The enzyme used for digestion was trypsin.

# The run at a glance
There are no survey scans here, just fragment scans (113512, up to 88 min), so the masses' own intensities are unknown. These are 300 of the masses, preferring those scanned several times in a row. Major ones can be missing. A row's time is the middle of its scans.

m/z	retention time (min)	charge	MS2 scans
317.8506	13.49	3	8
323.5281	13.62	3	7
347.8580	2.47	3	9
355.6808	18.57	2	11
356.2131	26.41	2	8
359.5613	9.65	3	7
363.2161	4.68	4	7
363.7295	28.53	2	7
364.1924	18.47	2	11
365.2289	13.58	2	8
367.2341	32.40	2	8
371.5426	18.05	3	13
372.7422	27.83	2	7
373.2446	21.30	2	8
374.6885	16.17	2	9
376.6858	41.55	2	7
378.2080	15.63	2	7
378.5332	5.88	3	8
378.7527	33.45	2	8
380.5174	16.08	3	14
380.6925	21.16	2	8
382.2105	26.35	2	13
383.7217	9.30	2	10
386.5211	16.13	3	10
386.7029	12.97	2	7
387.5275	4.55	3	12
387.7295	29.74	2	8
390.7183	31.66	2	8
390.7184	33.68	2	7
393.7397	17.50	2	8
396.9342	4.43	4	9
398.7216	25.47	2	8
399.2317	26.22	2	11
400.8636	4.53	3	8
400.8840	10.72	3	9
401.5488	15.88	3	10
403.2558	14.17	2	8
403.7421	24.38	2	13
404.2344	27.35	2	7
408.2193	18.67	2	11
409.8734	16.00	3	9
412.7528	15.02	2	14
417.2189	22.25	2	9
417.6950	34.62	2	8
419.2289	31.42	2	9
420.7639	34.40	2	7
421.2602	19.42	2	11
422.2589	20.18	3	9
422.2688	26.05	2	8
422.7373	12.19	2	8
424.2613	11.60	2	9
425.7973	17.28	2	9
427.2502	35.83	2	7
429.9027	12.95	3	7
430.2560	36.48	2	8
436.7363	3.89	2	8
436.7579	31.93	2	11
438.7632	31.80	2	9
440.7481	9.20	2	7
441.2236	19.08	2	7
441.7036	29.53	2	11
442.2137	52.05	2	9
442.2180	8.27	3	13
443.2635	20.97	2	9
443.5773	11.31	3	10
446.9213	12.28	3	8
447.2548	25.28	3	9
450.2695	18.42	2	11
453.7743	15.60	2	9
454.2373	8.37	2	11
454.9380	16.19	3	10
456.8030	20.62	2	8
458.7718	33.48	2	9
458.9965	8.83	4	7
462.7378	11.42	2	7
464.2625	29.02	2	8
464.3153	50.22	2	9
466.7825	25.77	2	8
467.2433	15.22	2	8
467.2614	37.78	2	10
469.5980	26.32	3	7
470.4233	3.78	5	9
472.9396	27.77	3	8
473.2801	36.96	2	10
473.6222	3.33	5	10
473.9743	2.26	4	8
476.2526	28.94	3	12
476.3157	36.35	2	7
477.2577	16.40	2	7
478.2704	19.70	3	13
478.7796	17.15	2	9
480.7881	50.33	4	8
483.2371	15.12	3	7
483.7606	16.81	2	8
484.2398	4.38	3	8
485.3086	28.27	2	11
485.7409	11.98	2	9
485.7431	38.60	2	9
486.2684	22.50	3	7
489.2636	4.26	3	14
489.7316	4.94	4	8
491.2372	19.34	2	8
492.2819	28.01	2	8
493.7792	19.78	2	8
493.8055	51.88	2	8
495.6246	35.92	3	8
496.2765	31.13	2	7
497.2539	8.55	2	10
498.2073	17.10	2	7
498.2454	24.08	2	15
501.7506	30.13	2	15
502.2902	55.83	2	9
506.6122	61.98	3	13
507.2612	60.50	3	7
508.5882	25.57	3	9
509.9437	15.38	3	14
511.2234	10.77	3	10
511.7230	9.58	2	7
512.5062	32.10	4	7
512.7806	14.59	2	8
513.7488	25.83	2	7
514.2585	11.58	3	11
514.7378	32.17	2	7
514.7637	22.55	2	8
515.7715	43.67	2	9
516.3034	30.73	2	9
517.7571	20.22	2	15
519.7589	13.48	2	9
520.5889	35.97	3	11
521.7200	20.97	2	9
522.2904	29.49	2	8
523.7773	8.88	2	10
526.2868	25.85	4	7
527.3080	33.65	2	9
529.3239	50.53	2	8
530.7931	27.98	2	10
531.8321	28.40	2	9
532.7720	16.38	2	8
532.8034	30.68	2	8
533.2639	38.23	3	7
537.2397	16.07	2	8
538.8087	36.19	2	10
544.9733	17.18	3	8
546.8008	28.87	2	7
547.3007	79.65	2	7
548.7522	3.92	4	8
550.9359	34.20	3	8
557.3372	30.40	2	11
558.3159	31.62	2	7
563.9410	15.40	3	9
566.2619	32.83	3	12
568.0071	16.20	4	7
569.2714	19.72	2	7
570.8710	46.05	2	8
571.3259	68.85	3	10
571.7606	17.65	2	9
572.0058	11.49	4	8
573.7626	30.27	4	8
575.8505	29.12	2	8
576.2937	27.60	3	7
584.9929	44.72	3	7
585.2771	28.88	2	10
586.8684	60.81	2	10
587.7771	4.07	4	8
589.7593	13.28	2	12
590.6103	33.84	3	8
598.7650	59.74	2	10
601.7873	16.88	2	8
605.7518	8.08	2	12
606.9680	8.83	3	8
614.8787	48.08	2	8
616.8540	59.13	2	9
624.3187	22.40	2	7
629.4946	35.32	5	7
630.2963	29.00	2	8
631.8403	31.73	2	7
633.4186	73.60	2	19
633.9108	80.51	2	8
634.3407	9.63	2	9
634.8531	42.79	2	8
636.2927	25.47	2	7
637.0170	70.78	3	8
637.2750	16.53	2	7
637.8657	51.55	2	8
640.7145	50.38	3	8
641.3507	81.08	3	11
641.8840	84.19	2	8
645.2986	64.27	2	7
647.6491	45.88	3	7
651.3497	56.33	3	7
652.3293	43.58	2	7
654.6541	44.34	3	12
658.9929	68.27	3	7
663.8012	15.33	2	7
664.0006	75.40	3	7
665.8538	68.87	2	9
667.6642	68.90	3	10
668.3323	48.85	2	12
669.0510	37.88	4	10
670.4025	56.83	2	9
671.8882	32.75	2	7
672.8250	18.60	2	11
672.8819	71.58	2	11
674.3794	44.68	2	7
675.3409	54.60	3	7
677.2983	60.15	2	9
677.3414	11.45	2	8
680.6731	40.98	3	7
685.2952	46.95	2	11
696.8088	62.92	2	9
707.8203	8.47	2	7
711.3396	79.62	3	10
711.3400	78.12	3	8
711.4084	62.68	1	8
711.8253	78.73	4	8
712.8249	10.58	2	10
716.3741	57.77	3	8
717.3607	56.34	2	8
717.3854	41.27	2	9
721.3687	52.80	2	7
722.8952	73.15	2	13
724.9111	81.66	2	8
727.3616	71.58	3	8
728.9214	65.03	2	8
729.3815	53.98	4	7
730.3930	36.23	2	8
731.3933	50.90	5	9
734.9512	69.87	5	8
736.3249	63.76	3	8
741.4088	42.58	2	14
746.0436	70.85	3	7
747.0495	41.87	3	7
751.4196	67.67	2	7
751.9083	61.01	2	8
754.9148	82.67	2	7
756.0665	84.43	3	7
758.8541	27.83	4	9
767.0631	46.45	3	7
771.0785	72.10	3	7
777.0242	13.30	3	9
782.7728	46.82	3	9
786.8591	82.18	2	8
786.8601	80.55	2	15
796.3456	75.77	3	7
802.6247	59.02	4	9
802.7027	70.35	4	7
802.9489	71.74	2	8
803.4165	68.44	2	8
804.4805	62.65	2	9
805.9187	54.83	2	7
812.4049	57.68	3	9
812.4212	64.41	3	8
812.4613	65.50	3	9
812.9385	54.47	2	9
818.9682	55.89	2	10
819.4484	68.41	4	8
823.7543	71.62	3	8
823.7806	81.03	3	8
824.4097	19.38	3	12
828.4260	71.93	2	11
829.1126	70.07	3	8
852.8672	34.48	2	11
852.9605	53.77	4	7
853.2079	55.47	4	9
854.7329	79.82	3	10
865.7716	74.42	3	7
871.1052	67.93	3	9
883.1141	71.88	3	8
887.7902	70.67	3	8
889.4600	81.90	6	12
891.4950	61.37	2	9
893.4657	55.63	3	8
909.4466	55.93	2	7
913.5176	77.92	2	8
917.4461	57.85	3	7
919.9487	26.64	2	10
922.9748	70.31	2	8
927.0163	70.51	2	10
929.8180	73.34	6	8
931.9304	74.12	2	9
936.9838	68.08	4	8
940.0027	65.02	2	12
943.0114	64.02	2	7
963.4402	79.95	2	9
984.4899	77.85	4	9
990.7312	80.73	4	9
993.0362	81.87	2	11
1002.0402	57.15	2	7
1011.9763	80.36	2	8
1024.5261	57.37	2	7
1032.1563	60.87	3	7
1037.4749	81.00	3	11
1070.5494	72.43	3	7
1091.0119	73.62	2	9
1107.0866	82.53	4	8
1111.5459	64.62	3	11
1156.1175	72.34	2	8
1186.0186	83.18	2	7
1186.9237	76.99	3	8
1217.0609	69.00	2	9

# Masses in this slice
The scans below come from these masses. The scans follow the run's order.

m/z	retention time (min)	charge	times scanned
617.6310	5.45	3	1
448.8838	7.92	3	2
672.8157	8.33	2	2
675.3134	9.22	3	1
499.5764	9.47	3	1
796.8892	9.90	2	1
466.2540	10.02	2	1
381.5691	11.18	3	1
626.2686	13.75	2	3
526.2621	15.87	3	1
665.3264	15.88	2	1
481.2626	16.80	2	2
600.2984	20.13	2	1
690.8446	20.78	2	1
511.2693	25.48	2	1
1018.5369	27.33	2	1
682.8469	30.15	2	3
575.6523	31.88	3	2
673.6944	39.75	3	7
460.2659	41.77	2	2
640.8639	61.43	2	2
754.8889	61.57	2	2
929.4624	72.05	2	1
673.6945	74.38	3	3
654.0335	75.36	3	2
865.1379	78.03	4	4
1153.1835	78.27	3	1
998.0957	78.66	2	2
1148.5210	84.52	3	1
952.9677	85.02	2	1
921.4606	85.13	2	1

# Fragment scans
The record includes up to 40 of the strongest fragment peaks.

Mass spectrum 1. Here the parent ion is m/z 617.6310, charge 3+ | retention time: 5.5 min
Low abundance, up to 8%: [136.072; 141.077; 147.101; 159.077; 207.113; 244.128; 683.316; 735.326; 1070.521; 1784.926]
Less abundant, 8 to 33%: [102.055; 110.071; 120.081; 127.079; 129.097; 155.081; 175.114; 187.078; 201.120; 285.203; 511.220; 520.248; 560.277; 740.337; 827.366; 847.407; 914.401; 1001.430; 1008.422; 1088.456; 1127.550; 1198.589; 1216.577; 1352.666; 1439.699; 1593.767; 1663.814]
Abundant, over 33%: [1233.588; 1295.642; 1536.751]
ID: GEAGPSGPAGPTGARGAP[Oxidation]GDR
Estimated probability: 35%
Could also be: anything else, probability 65%
Assignments:
* 1536.751 = y17
* 1295.642 = y14
* 1352.666 = y15
* 1439.699 = y16
* 1593.767 = y18
* 1127.550 = y12
* 1198.589 = y13
* 102.055 = imm(E)
* 159.077 = a2
* 1070.521 = y11

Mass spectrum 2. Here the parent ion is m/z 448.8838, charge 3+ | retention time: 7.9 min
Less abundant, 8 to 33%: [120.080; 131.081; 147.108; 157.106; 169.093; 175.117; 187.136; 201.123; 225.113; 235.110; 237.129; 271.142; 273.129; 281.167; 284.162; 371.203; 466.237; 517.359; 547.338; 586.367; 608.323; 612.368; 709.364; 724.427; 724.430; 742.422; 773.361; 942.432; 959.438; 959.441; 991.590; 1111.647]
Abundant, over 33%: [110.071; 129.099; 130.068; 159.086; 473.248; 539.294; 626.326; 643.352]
ID: LSANWM[Oxidation]SPASHK
Estimated probability: 99%
Could also be: none in contention
Assignments:
* 110.071 = imm(H)
* 626.326 = y6
* 539.294 = y5
* 773.361 = y7
* 709.364 = y7-CH4SO
* 201.123 = b2
* 371.203 = y3
* 959.441 = y8

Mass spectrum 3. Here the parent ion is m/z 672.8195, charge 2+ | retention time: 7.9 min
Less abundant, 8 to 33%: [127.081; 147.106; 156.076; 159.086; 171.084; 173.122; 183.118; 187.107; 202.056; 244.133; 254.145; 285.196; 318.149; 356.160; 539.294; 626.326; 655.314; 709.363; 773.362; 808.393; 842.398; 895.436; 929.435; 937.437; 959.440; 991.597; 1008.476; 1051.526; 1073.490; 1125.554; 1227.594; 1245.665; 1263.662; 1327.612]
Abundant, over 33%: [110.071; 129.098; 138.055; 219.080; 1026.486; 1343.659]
The same neutral mass as scan 2, in a different charge state and at about the same time. The peaks in common include that scan's y5, y6, y7 and y8.
ID: LSANWM[Oxidation]SPASHK
Estimated probability: 90%
Could also be: none in contention
Assignments:
* 110.071 = imm(H)
* 626.326 = y6
* 773.362 = y7
* 959.440 = y8
* 539.294 = y5
* 709.363 = y7-CH4SO
* 1073.490 = y9

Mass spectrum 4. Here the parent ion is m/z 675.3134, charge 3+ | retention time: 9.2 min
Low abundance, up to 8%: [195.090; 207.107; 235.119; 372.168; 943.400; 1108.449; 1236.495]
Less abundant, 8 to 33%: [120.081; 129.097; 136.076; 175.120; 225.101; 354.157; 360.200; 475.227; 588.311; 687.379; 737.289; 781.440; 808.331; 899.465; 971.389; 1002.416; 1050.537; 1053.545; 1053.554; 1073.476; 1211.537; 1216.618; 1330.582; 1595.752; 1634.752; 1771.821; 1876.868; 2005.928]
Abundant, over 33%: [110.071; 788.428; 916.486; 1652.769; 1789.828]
ID: FSHGSYEYHQTVLDNAR
Estimated probability: 99%
Could also be: none in contention
Assignments:
* 110.071 = imm(H)
* 788.428 = y7
* 916.486 = y8
* 1652.769 = y14
* 1789.828 = y15
* 687.379 = y6
* 1771.821 = y15-H2O
* 588.311 = y5
* 1634.752 = y14-H2O
* 360.200 = y3
* 971.389 = b8
* 120.081 = imm(F)
* 808.331 = b7
* 899.465 = y8-NH3
* 1053.545 = y9
* 136.076 = imm(Y)
* 1876.868 = y16
* 1595.752 = y13
* 1216.618 = y10
* 175.120 = y1
* 475.227 = y4
* 225.101 = internal SH
* 354.157 = b3-H2O
* 372.168 = b3
* 1108.449 = b9
* 943.400 = a8

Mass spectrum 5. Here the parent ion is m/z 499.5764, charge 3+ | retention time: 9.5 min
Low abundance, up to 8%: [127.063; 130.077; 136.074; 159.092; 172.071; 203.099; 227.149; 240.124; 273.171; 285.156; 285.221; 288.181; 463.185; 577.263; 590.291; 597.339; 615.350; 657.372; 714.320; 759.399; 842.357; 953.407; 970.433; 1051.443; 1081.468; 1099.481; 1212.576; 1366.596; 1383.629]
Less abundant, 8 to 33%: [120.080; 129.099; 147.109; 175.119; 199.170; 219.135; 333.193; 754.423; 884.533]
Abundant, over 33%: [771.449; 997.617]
ID: IGNLEQQHEDWK
Estimated probability: 90%
Could also be: none in contention
Assignments:
* 333.193 = y2
* 1099.481 = y8
* 1383.629 = y11
* 714.320 = y5
* 159.092 = imm(W)
* 1081.468 = y8-H2O
* 953.407 = y7-NH3
* 285.156 = b3
* 970.433 = y7
* 1366.596 = y11-NH3
* 1212.576 = y9
* 577.263 = y4

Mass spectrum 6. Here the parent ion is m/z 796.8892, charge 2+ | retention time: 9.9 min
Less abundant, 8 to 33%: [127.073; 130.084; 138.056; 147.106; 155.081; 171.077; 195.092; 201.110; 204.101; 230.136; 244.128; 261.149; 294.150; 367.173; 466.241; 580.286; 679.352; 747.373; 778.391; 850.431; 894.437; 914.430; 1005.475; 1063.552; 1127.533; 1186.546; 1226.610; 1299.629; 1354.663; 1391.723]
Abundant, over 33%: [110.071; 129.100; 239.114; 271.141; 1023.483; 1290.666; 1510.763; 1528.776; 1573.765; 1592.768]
ID: HTGAVNVSQEYLM[Oxidation]K
Estimated probability: 99%
Could also be: none in contention
Assignments:
* 1592.768 = precursor
* 110.071 = imm(H)
* 239.114 = b2
* 1023.483 = b10
* 1290.666 = y12-CH4SO
* 294.150 = y2
* 1186.546 = b11
* 679.352 = b7
* 1005.475 = b10-H2O
* 1354.663 = y12
* 850.431 = y7-CH4SO
* 914.430 = y7
* 1299.629 = b12
* 1391.723 = y13-CH4SO
* 367.173 = b4
* 580.286 = b6
* 894.437 = b9
* 1127.533 = y9
* 130.084 = y1-NH3
* 466.241 = b5
* 1226.610 = y10

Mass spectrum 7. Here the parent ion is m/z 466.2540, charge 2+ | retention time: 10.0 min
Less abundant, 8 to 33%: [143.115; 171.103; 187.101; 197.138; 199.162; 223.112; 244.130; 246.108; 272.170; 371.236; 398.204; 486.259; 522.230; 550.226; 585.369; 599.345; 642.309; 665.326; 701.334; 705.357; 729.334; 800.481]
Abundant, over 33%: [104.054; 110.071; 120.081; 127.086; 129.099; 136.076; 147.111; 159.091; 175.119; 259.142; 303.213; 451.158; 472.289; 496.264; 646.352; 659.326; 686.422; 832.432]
ID: VWDLDKR
Estimated probability: 95%
Could also be: none in contention
Assignments:
* 159.091 = imm(W)
* 646.352 = y5
* 832.432 = y6
* 175.119 = y1
* 303.213 = y2
* 496.264 = b4-H2O

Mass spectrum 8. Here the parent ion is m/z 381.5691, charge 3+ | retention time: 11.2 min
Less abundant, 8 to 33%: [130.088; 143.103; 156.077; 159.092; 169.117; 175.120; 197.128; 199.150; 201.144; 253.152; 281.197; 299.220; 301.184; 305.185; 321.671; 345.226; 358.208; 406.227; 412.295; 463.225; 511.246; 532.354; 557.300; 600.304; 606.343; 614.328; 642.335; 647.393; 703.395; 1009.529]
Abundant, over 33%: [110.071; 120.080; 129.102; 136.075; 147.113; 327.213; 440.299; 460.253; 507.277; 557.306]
ID: RGILPVTTSAK
Estimated probability: 99%
Could also be: none in contention
Assignments:
* 129.102 = y1-H2O
* 440.299 = b4
* 147.113 = y1
* 507.277 = y5
* 327.213 = b3
* 130.088 = y1-NH3
* 299.220 = a3
* 606.343 = y6
* 703.395 = y7
* 305.185 = y3
* 406.227 = y4

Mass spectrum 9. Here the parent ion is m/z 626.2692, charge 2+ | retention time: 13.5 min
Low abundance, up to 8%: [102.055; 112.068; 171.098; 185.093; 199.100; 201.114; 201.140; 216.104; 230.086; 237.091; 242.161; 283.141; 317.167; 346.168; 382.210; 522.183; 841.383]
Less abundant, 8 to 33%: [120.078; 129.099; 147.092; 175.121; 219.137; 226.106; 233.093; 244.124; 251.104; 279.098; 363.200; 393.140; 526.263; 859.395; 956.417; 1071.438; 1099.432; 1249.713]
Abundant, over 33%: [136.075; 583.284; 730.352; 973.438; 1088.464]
ID: YDNEFGYSTR
Estimated probability: 99%
Could also be: none in contention
Assignments:
* 136.075 = imm(Y)
* 730.352 = y6
* 583.284 = y5
* 973.438 = y8
* 1088.464 = y9
* 859.395 = y7
* 279.098 = b2
* 251.104 = a2
* 363.200 = y3
* 175.121 = y1
* 1071.438 = y9-NH3
* 120.078 = imm(F)
* 956.417 = y8-NH3
* 526.263 = y4
* 393.140 = b3
* 102.055 = imm(E)
* 841.383 = y7-H2O
* 283.141 = y5-H2O++
* 346.168 = y3-NH3
* 522.183 = b4

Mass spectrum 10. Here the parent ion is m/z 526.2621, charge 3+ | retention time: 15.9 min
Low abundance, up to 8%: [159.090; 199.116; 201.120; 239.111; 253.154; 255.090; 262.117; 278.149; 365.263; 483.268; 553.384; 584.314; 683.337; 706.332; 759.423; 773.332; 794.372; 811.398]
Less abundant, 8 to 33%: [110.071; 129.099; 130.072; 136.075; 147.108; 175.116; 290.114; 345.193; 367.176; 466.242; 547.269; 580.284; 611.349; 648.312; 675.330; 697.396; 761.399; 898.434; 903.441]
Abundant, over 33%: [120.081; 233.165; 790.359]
Compared with scan 6, this peptide measures about 16.00 Da lighter. The peaks in common include that scan's b2, b4, b5 and b6. Moved by the same mass: scan 6's y2 to 278.149, y7 to 898.434.
ID: HTGAVNVSQEYLMK
Estimated probability: 99%
Could also be: none in contention
Assignments:
* 110.071 = imm(H)
* 580.284 = b6
* 136.075 = imm(Y)
* 367.176 = b4
* 898.434 = y7
* 547.269 = y9-H2O++
* 466.242 = b5
* 239.111 = b2
* 683.337 = y5
* 811.398 = y6
* 278.149 = y2
* 794.372 = y6-NH3

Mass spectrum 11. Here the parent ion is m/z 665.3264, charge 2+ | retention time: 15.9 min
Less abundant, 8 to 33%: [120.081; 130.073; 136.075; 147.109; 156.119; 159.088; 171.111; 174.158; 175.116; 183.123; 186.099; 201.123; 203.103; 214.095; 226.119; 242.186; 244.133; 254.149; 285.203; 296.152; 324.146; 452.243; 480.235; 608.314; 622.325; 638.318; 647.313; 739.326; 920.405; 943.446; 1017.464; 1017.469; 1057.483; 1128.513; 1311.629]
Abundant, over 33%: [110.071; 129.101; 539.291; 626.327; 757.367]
ID: LSANWMSPASHK selected as M+1
Estimated probability: 99%
Could also be: none in contention
Assignments:
* 129.101 = y1-H2O
* 757.367 = y7
* 110.071 = imm(H)
* 626.327 = y6
* 539.291 = y5
* 943.446 = y8
* 201.123 = b2
* 1057.483 = y9
* 254.149 = b3-H2O
* 608.314 = y6-H2O
* 1128.513 = y10

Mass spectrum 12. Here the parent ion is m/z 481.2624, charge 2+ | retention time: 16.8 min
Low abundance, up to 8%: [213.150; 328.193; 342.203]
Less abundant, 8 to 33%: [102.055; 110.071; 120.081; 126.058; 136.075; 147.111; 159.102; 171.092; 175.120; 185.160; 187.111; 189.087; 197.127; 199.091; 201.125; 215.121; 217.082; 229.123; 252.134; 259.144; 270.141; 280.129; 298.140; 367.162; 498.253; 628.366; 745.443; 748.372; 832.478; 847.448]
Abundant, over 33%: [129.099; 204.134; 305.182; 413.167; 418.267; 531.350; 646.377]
ID: ESVDIITGK
Estimated probability: 99%
Could also be: none in contention
Assignments:
* 646.377 = y6
* 305.182 = y3
* 418.267 = y4
* 204.134 = y2
* 413.167 = b4-H2O
* 531.350 = y5
* 745.443 = y7
* 147.111 = y1
* 102.055 = a1
* 189.087 = a2
* 201.125 = y4-NH3++
* 298.140 = b3-H2O
* 187.111 = y2-NH3
* 832.478 = y8
* 217.082 = b2
* 628.366 = y6-H2O
* 342.203 = internal DII

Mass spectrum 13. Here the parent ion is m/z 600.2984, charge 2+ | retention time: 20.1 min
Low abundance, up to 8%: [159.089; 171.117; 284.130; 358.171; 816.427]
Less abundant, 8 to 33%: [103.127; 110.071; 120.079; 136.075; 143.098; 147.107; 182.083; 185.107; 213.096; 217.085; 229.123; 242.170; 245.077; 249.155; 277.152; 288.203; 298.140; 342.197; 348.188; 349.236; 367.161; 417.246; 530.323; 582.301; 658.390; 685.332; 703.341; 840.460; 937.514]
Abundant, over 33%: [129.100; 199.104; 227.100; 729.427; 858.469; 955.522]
ID: EDPEAQIELR
Estimated probability: 99%
Could also be: none in contention
Assignments:
* 955.522 = y8
* 729.427 = y6
* 858.469 = y7
* 658.390 = y5
* 288.203 = y2
* 417.246 = y3
* 245.077 = b2
* 298.140 = internal PEA
* 840.460 = y7-H2O
* 217.085 = a2
* 937.514 = y8-H2O

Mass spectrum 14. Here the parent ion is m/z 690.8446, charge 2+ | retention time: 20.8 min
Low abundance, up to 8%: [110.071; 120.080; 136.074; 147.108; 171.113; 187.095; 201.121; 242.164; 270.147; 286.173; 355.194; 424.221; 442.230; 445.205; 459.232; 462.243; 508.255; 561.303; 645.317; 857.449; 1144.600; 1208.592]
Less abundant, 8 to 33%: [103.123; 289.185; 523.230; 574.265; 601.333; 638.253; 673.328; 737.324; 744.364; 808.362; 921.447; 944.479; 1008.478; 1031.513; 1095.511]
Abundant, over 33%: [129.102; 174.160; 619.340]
ID: TALSSLAVDGGM[Oxidation]SR
Estimated probability: 99%
Could also be: none in contention
Assignments:
* 808.362 = y8
* 744.364 = y8-CH4SO
* 737.324 = y7
* 638.253 = y6
* 1095.511 = y11
* 1031.513 = y11-CH4SO
* 673.328 = y7-CH4SO
* 523.230 = y5
* 1008.478 = y10
* 921.447 = y9
* 944.479 = y10-CH4SO
* 459.232 = y5-CH4SO
* 857.449 = y9-CH4SO
* 286.173 = b3
* 442.230 = b5-H2O
* 355.194 = b4-H2O
* 1144.600 = y12-CH4SO
* 1208.592 = y12

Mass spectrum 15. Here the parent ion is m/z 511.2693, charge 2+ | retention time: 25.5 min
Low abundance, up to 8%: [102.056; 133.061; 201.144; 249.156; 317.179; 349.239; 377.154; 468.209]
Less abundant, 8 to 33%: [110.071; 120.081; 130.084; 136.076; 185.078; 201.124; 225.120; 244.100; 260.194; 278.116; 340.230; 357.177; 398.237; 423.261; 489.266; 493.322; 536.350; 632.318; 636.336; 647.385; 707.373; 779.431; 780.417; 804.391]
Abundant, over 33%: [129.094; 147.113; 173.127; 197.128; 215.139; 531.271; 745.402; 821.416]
ID: SLNAFNDLK
Estimated probability: 99%
Could also be: none in contention
Assignments:
* 173.127 = a2
* 821.416 = y7
* 147.113 = y1
* 260.194 = y2
* 120.081 = imm(F)
* 201.124 = b2
* 130.084 = y1-NH3
* 707.373 = y6
* 636.336 = y5
* 804.391 = y7-NH3
* 489.266 = y4

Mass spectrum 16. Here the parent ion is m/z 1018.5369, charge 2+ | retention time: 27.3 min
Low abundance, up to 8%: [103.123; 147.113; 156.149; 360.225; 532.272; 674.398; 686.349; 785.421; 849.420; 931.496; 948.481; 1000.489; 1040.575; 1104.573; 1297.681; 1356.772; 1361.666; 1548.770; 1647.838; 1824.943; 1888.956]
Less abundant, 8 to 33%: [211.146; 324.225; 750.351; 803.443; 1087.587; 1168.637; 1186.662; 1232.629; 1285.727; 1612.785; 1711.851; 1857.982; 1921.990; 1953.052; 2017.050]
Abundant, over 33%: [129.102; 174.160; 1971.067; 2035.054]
ID: LPLVGGHEGAGVVVAM[Oxidation]GDNVK selected as M+1
Estimated probability: 99%
Could also be: none in contention
Assignments:
* 2035.054 = precursor
* 129.102 = y1-H2O
* 1612.785 = y17
* 1921.990 = y20
* 1186.662 = b13
* 1857.982 = y20-CH4SO
* 1285.727 = b14
* 750.351 = y7
* 1087.587 = b12
* 1232.629 = y13
* 1168.637 = b13-H2O
* 803.443 = b8
* 1711.851 = y18
* 211.146 = b2
* 324.225 = b3
* 931.496 = b10
* 849.420 = y8
* 532.272 = y5
* 1104.573 = y11
* 948.481 = y9
* 1824.943 = y19
* 674.398 = b7
* 686.349 = y7-CH4SO
* 1356.772 = b15
* 1548.770 = y17-CH4SO
* 1361.666 = y14
* 360.225 = y3
* 1647.838 = y18-CH4SO
* 785.421 = b8-H2O
* 147.113 = y1
* 1888.956 = b20
* 1297.681 = y14-CH4SO
* 1040.575 = y11-CH4SO

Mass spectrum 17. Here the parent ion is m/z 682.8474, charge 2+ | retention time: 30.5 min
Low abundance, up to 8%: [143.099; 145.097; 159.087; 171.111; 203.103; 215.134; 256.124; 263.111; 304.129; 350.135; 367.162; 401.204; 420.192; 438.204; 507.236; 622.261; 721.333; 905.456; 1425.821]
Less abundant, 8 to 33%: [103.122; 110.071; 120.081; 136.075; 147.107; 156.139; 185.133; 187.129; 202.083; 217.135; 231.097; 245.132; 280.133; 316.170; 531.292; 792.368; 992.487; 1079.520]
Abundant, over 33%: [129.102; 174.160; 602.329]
Relative to scan 14, this peptide measures about 15.99 Da lighter. Moved by the same mass: that scan's y5 to 507.236, y6 to 622.261, y7 to 721.333, y8 to 792.368, y9 to 905.456.
ID: TALSSLAVDGGMSR
Estimated probability: 90%
Could also be: none in contention
Assignments:
* 792.368 = y8
* 1079.520 = y11
* 992.487 = y10
* 507.236 = y5
* 721.333 = y7
* 905.456 = y9
* 622.261 = y6
* 145.097 = a2

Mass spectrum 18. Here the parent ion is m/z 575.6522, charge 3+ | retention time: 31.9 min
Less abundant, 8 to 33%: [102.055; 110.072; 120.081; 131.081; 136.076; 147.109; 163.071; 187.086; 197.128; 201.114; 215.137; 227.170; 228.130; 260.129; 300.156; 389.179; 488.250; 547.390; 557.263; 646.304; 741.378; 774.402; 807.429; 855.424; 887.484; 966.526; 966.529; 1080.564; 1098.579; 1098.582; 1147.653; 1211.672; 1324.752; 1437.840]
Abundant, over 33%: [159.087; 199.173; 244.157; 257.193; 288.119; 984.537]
ID: TGEIIINPLKEDGTPK
Estimated probability: 99%
Could also be: none in contention
Assignments:
* 984.537 = y9
* 288.119 = b3
* 1098.579 = y10
* 131.081 = a2
* 102.055 = imm(E)
* 1080.564 = y10-H2O
* 774.402 = y7
* 1324.752 = y12
* 646.304 = y6
* 260.129 = a3
* 966.526 = y9-H2O
* 1211.672 = y11
* 300.156 = internal GEI
* 1437.840 = y13
* 887.484 = y8

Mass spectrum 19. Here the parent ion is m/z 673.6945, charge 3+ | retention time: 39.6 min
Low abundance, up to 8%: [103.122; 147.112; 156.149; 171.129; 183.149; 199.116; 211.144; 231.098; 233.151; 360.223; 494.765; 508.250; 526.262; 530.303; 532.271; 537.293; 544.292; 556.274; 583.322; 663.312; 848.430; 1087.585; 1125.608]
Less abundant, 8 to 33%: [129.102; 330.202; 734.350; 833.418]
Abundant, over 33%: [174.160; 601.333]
ID: LPLVGGHEGAGVVVAMGDNVK
Estimated probability: 99%
Could also be: none in contention
Assignments:
* 129.102 = y1-H2O
* 734.350 = y7
* 833.418 = y8
* 663.312 = y6
* 1087.585 = b12
* 494.765 = b11++
* 544.292 = b12++
* 532.271 = y5
* 211.144 = b2
* 183.149 = a2
* 848.430 = y18++
* 147.112 = y1
* 360.223 = y3

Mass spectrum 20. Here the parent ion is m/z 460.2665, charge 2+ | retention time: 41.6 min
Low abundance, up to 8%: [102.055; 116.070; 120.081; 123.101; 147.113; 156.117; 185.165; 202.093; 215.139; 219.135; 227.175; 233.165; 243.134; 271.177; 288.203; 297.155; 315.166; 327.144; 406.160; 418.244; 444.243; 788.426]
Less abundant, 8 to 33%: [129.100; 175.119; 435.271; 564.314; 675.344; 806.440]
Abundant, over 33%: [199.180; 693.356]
ID: LIEEFLR
Estimated probability: 99%
Could also be: none in contention
Assignments:
* 693.356 = y5
* 199.180 = a2
* 806.440 = y6
* 564.314 = y4
* 175.119 = y1
* 675.344 = y5-H2O
* 435.271 = y3
* 120.081 = imm(F)
* 227.175 = b2
* 271.177 = y2-NH3
* 418.244 = y3-NH3
* 406.160 = internal EEF
* 288.203 = y2
* 102.055 = imm(E)
* 243.134 = internal IE
* 215.139 = internal IE-CO
* 788.426 = y6-H2O

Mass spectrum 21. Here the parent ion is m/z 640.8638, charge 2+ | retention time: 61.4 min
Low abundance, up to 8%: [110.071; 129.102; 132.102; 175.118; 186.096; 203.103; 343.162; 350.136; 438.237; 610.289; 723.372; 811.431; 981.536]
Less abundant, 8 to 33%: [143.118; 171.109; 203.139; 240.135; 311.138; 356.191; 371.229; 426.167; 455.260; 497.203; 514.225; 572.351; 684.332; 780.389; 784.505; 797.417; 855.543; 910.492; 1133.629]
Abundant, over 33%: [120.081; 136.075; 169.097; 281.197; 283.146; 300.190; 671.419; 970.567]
ID: AVANVNDIIAPAL
Estimated probability: 99%
Could also be: none in contention
Assignments:
* 300.190 = y3
* 797.417 = b8
* 371.229 = y4
* 684.332 = b7
* 143.118 = a2
* 780.389 = b8-NH3
* 356.191 = b4
* 203.139 = y2
* 455.260 = b5
* 240.135 = internal APA
* 910.492 = b9
* 132.102 = y1
* 981.536 = b10
* 438.237 = b5-NH3
* 343.162 = internal NDI

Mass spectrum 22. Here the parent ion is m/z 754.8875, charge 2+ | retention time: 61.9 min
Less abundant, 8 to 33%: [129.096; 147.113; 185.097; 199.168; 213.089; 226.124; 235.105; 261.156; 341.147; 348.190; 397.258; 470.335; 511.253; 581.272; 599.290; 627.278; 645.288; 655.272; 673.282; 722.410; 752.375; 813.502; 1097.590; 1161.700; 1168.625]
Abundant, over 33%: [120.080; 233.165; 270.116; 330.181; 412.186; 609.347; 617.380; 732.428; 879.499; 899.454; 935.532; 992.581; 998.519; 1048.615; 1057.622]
ID: DPGAAVVFIN[Deamidated]DYVK
Estimated probability: 90%
Could also be: none in contention
Assignments:
* 120.080 = imm(F)
* 998.519 = y8
* 412.186 = b5
* 899.454 = y7
* 1168.625 = y10
* 1097.590 = y9
* 341.147 = b4
* 213.089 = b2
* 511.253 = b6
* 147.113 = y1
* 752.375 = y6

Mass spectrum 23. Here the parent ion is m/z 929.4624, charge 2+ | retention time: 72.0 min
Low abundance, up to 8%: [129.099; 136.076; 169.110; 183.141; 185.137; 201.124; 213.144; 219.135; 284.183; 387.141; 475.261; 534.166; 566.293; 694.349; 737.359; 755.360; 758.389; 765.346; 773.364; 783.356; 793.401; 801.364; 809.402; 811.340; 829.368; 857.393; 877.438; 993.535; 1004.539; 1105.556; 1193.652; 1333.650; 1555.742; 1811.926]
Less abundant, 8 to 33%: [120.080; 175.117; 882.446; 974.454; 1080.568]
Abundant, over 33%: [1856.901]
ID: EAGM[Oxidation]M[Oxidation]LISSLVQNFTGK
Estimated probability: 90%
Could also be: none in contention
Assignments:
* 1080.568 = y10
* 120.080 = imm(F)
* 1193.652 = y11
* 534.166 = b5-H2O
* 694.349 = y6
* 993.535 = y9
* 566.293 = y5

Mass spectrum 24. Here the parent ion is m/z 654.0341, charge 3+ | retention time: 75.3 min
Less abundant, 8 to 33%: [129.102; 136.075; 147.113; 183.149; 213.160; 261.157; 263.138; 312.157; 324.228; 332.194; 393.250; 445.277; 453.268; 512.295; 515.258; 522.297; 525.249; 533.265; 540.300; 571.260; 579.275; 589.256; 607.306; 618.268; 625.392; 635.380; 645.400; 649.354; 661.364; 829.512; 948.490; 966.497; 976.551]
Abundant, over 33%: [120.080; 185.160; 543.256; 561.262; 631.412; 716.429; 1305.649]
ID: LVGLGGNNGTTFLASILANK
Estimated probability: 90%
Could also be: none in contention
Assignments:
* 120.080 = imm(F)
* 716.429 = y7
* 645.400 = y6
* 829.512 = y8
* 966.497 = b11-H2O
* 213.160 = b2
* 129.102 = y1-H2O
* 332.194 = y3
* 445.277 = y4
* 261.157 = y2
* 147.113 = y1

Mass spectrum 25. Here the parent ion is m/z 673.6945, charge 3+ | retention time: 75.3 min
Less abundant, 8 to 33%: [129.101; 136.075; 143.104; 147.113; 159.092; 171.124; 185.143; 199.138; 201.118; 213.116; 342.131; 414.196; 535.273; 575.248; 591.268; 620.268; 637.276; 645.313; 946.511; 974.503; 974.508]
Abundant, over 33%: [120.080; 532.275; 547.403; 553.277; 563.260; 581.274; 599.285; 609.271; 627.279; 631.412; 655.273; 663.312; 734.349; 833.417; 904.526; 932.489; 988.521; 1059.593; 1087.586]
The same precursor as scan 19, but 36 min later. Recurring here: scan 19's b12, y1, y5, y6, y7 and y8.
ID: LPLVGGHEGAGVVVAMGDNVK
Estimated probability: 90%
Could also be: none in contention
Assignments:
* 734.349 = y7
* 1087.586 = b12
* 833.417 = y8
* 988.521 = b11
* 663.312 = y6
* 532.275 = y5
* 932.489 = y9
* 1059.593 = a12
* 147.113 = y1
* 129.101 = y1-H2O

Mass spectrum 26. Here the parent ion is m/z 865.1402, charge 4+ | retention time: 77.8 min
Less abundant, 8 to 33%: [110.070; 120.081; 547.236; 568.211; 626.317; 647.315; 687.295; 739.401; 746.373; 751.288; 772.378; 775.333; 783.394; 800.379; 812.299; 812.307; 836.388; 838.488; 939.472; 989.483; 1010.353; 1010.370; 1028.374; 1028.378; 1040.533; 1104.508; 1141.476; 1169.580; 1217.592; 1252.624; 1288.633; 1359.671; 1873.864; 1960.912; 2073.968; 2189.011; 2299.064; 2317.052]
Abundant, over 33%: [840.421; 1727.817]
ID: HWDEPM[Oxidation]DTLQDLSEQEQAALDGWVSHFEK
Estimated probability: 99%
Could also be: none in contention
Assignments:
* 1727.817 = y15-NH3
* 568.211 = b4
* 1960.912 = y17
* 989.483 = y8
* 1104.508 = y9
* 2299.064 = y20-H2O
* 1288.633 = y11
* 2189.011 = y19
* 1217.592 = y10
* 800.379 = y14-NH3++
* 1010.370 = b8-H2O
* 1028.378 = b8
* 1359.671 = y12
* 647.315 = y5
* 1141.476 = b9
* 2317.052 = y20
* 120.081 = imm(F)
* 2073.968 = y18
* 746.373 = y6
* 812.307 = b6
* 110.070 = imm(H)
* 1873.864 = y16

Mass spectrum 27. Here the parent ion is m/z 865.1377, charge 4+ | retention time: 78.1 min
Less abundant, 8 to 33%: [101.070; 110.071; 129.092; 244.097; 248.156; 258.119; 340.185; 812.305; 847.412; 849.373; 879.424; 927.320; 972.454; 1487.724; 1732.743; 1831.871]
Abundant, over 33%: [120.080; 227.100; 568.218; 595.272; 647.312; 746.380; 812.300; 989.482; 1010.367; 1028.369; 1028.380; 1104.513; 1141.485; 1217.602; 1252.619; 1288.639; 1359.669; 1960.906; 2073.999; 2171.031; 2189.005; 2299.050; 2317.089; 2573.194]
Same precursor as scan 26 and at about the same time. Recurring here: that scan's y9, y10, y11, y12, y17, y18, y19 and y20.
ID: HWDEPM[Oxidation]DTLQDLSEQEQAALDGWVSHFEK
Estimated probability: 99%
Could also be: none in contention
Assignments:
* 568.218 = b4
* 2171.031 = y19-H2O
* 1010.367 = b8-H2O
* 2299.050 = y20-H2O
* 1960.906 = y17
* 1104.513 = y9
* 989.482 = y8
* 1288.639 = y11
* 2189.005 = y19
* 1217.602 = y10
* 1028.380 = b8
* 1359.669 = y12
* 647.312 = y5
* 2073.999 = y18
* 2317.089 = y20
* 120.080 = imm(F)
* 746.380 = y6
* 110.071 = imm(H)
* 812.305 = b6
* 927.320 = b7
* 972.454 = y8-NH3
* 1487.724 = y13
* 101.070 = imm(Q)

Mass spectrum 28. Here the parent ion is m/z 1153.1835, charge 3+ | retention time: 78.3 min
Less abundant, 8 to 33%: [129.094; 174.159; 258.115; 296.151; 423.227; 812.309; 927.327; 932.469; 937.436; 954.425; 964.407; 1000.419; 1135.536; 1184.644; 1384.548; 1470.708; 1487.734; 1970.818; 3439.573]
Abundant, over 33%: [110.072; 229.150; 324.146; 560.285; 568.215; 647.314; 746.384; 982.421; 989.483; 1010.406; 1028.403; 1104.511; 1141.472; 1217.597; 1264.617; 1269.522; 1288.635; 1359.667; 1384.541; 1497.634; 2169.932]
Same neutral mass as scan 26, at another charge. The peaks in common include scan 26's b9, y5, y6, y8, y9, y10, y11 and y12.
ID: HWDEPM[Oxidation]DTLQDLSEQEQAALDGWVSHFEK
Estimated probability: 99%
Could also be: none in contention
Assignments:
* 1288.635 = y11
* 989.483 = y8
* 1217.597 = y10
* 1104.511 = y9
* 1359.667 = y12
* 568.215 = b4
* 647.314 = y5
* 1141.472 = b9
* 110.072 = imm(H)
* 324.146 = b2
* 1497.634 = b12
* 1269.522 = b10
* 746.384 = y6
* 560.285 = y4
* 2169.932 = b18
* 1487.734 = y13
* 1470.708 = y13-NH3
* 927.327 = b7
* 937.436 = y16++
* 296.151 = a2
* 1384.548 = b11
* 932.469 = y7
* 423.227 = y3
* 812.309 = b6
* 1970.818 = b16

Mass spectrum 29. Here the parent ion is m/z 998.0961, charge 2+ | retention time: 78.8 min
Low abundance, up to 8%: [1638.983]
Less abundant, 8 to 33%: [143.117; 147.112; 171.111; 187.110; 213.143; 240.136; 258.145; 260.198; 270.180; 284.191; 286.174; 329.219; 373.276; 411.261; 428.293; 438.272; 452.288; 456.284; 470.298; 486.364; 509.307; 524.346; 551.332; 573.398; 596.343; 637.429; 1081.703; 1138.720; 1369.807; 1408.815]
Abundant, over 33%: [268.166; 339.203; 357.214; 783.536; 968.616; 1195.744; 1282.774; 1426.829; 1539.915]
ID: VSVAVLGSSGGIGQPLSLLLK
Estimated probability: 99%
Could also be: none in contention
Assignments:
* 783.536 = y7
* 1426.829 = y15
* 357.214 = b4
* 968.616 = y9
* 1539.915 = y16
* 1195.744 = y12
* 339.203 = b4-H2O
* 268.166 = b3-H2O
* 1282.774 = y13
* 1369.807 = y14
* 258.145 = internal SVA
* 456.284 = b5
* 573.398 = y5
* 1138.720 = y11
* 438.272 = b5-H2O
* 524.346 = internal PLSLL
* 286.174 = b3
* 329.219 = a4
* 171.111 = internal VA
* 187.110 = b2
* 411.261 = internal PLSL
* 270.180 = internal VAV
* 147.112 = y1
* 260.198 = y2
* 1081.703 = y10
* 486.364 = y4
* 1408.815 = y15-H2O
* 240.136 = internal SVA-H2O
* 637.429 = internal PLSLLL
* 143.117 = internal VA-CO
* 1638.983 = y17

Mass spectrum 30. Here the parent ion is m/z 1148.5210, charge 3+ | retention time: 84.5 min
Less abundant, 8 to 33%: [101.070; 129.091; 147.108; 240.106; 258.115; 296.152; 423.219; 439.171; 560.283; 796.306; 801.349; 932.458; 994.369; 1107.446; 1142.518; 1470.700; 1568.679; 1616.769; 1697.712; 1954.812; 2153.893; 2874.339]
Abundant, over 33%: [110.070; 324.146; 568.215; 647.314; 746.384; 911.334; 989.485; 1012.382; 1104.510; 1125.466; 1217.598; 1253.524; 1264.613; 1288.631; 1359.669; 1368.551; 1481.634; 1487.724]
ID: HWDEPMDTLQDLSEQEQAALDGWVSHFEK selected as M+2
Estimated probability: 99%
Could also be: none in contention
Assignments:
* 989.485 = y8
* 1288.631 = y11
* 1368.551 = b11
* 1104.510 = y9
* 568.215 = b4
* 1125.466 = b9
* 1217.598 = y10
* 647.314 = y5
* 1359.669 = y12
* 1481.634 = b12
* 110.070 = imm(H)
* 1012.382 = b8
* 911.334 = b7
* 1253.524 = b10
* 324.146 = b2
* 746.384 = y6
* 1487.724 = y13
* 560.283 = y4
* 796.306 = b6
* 1616.769 = y14
* 423.219 = y3
* 2153.893 = b18
* 296.152 = a2
* 2874.339 = y25
* 1470.700 = y13-NH3
* 994.369 = b8-H2O
* 101.070 = imm(Q)
* 932.458 = y7
* 439.171 = b3
* 1954.812 = b16
* 1568.679 = b13
* 1697.712 = b14
* 1107.446 = b9-H2O

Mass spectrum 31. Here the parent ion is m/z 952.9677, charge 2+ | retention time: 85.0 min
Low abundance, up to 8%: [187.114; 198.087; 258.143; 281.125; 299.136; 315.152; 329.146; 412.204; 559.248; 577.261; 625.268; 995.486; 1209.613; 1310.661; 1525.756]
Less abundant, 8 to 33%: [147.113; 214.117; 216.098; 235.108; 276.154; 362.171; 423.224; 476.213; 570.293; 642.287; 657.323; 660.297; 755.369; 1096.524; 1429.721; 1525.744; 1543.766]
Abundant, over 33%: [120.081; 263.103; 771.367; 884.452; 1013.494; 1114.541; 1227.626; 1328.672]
ID: FDVNTTLTELNSFFEK
Estimated probability: 99%
Could also be: none in contention
Assignments:
* 1114.541 = y9
* 1227.626 = y10
* 263.103 = b2
* 1328.672 = y11
* 884.452 = y7
* 771.367 = y6
* 1013.494 = y8
* 120.081 = imm(F)
* 1429.721 = y12
* 657.323 = y5
* 423.224 = y3
* 1543.766 = y13
* 570.293 = y4
* 216.098 = internal NT
* 235.108 = a2
* 362.171 = b3
* 214.117 = internal VN
* 147.113 = y1
* 660.297 = b6-H2O
* 476.213 = b4
* 276.154 = y2
* 1096.524 = y9-H2O
* 1310.661 = y11-H2O
* 577.261 = b5
* 258.143 = y2-H2O
* 1209.613 = y10-H2O
* 559.248 = b5-H2O
* 995.486 = y8-H2O
* 198.087 = internal NT-H2O
* 329.146 = internal DVN
* 1525.756 = y13-H2O

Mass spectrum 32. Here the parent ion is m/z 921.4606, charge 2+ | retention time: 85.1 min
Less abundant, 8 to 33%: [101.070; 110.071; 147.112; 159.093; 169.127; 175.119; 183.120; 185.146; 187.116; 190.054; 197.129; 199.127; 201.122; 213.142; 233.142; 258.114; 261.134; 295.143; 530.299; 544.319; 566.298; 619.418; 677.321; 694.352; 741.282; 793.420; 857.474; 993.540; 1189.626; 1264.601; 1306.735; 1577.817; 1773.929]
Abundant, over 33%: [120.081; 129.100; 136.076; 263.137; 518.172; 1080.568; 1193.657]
Compared with scan 23, the neutral mass is about 16.00 Da lighter. Recurring here: that scan's y5, y6, y9, y10 and y11.
ID: EAGMM[Oxidation]LISSLVQNFTGK
Estimated probability: 80%
Could also be: EAGM[Oxidation]MLISSLVQNFTGK, probability 15%
Same sequence; the site is what is uncertain.
Assignments under the best match:
* 1080.568 = y10
* 120.081 = imm(F)
* 1193.657 = y11
* 518.172 = b5-H2O
* 694.352 = y6
* 993.540 = y9
* 793.420 = y7
* 566.298 = y5
* 1306.735 = y12
* 147.112 = y1
* 101.070 = imm(Q)
* 677.321 = y6-NH3

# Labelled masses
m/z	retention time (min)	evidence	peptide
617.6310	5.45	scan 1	GEAGPSGPAGPTGARGAP[Oxidation]GDR (only a guess)
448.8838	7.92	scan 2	LSANWM[Oxidation]SPASHK
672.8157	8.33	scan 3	LSANWM[Oxidation]SPASHK
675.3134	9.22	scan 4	FSHGSYEYHQTVLDNAR
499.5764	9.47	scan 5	IGNLEQQHEDWK
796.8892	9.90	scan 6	HTGAVNVSQEYLM[Oxidation]K
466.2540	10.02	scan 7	VWDLDKR
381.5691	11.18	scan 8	RGILPVTTSAK
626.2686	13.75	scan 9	YDNEFGYSTR
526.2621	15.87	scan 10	HTGAVNVSQEYLMK
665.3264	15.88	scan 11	LSANWMSPASHK selected as M+1
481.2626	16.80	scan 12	ESVDIITGK
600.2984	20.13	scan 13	EDPEAQIELR
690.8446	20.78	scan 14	TALSSLAVDGGM[Oxidation]SR
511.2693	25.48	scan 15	SLNAFNDLK
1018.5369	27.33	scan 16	LPLVGGHEGAGVVVAM[Oxidation]GDNVK selected as M+1
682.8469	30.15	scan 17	TALSSLAVDGGMSR
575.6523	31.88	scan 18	TGEIIINPLKEDGTPK
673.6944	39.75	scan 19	LPLVGGHEGAGVVVAMGDNVK
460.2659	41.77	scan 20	LIEEFLR
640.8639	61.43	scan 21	AVANVNDIIAPAL
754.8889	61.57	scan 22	DPGAAVVFIN[Deamidated]DYVK
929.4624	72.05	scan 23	EAGM[Oxidation]M[Oxidation]LISSLVQNFTGK
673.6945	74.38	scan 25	LPLVGGHEGAGVVVAMGDNVK
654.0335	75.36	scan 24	LVGLGGNNGTTFLASILANK
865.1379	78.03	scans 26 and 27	HWDEPM[Oxidation]DTLQDLSEQEQAALDGWVSHFEK
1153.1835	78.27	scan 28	HWDEPM[Oxidation]DTLQDLSEQEQAALDGWVSHFEK
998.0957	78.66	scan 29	VSVAVLGSSGGIGQPLSLLLK
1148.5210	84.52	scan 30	HWDEPMDTLQDLSEQEQAALDGWVSHFEK selected as M+2
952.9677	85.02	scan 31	FDVNTTLTELNSFFEK
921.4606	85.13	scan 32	EAGMM[Oxidation]LISSLVQNFTGK (site uncertain)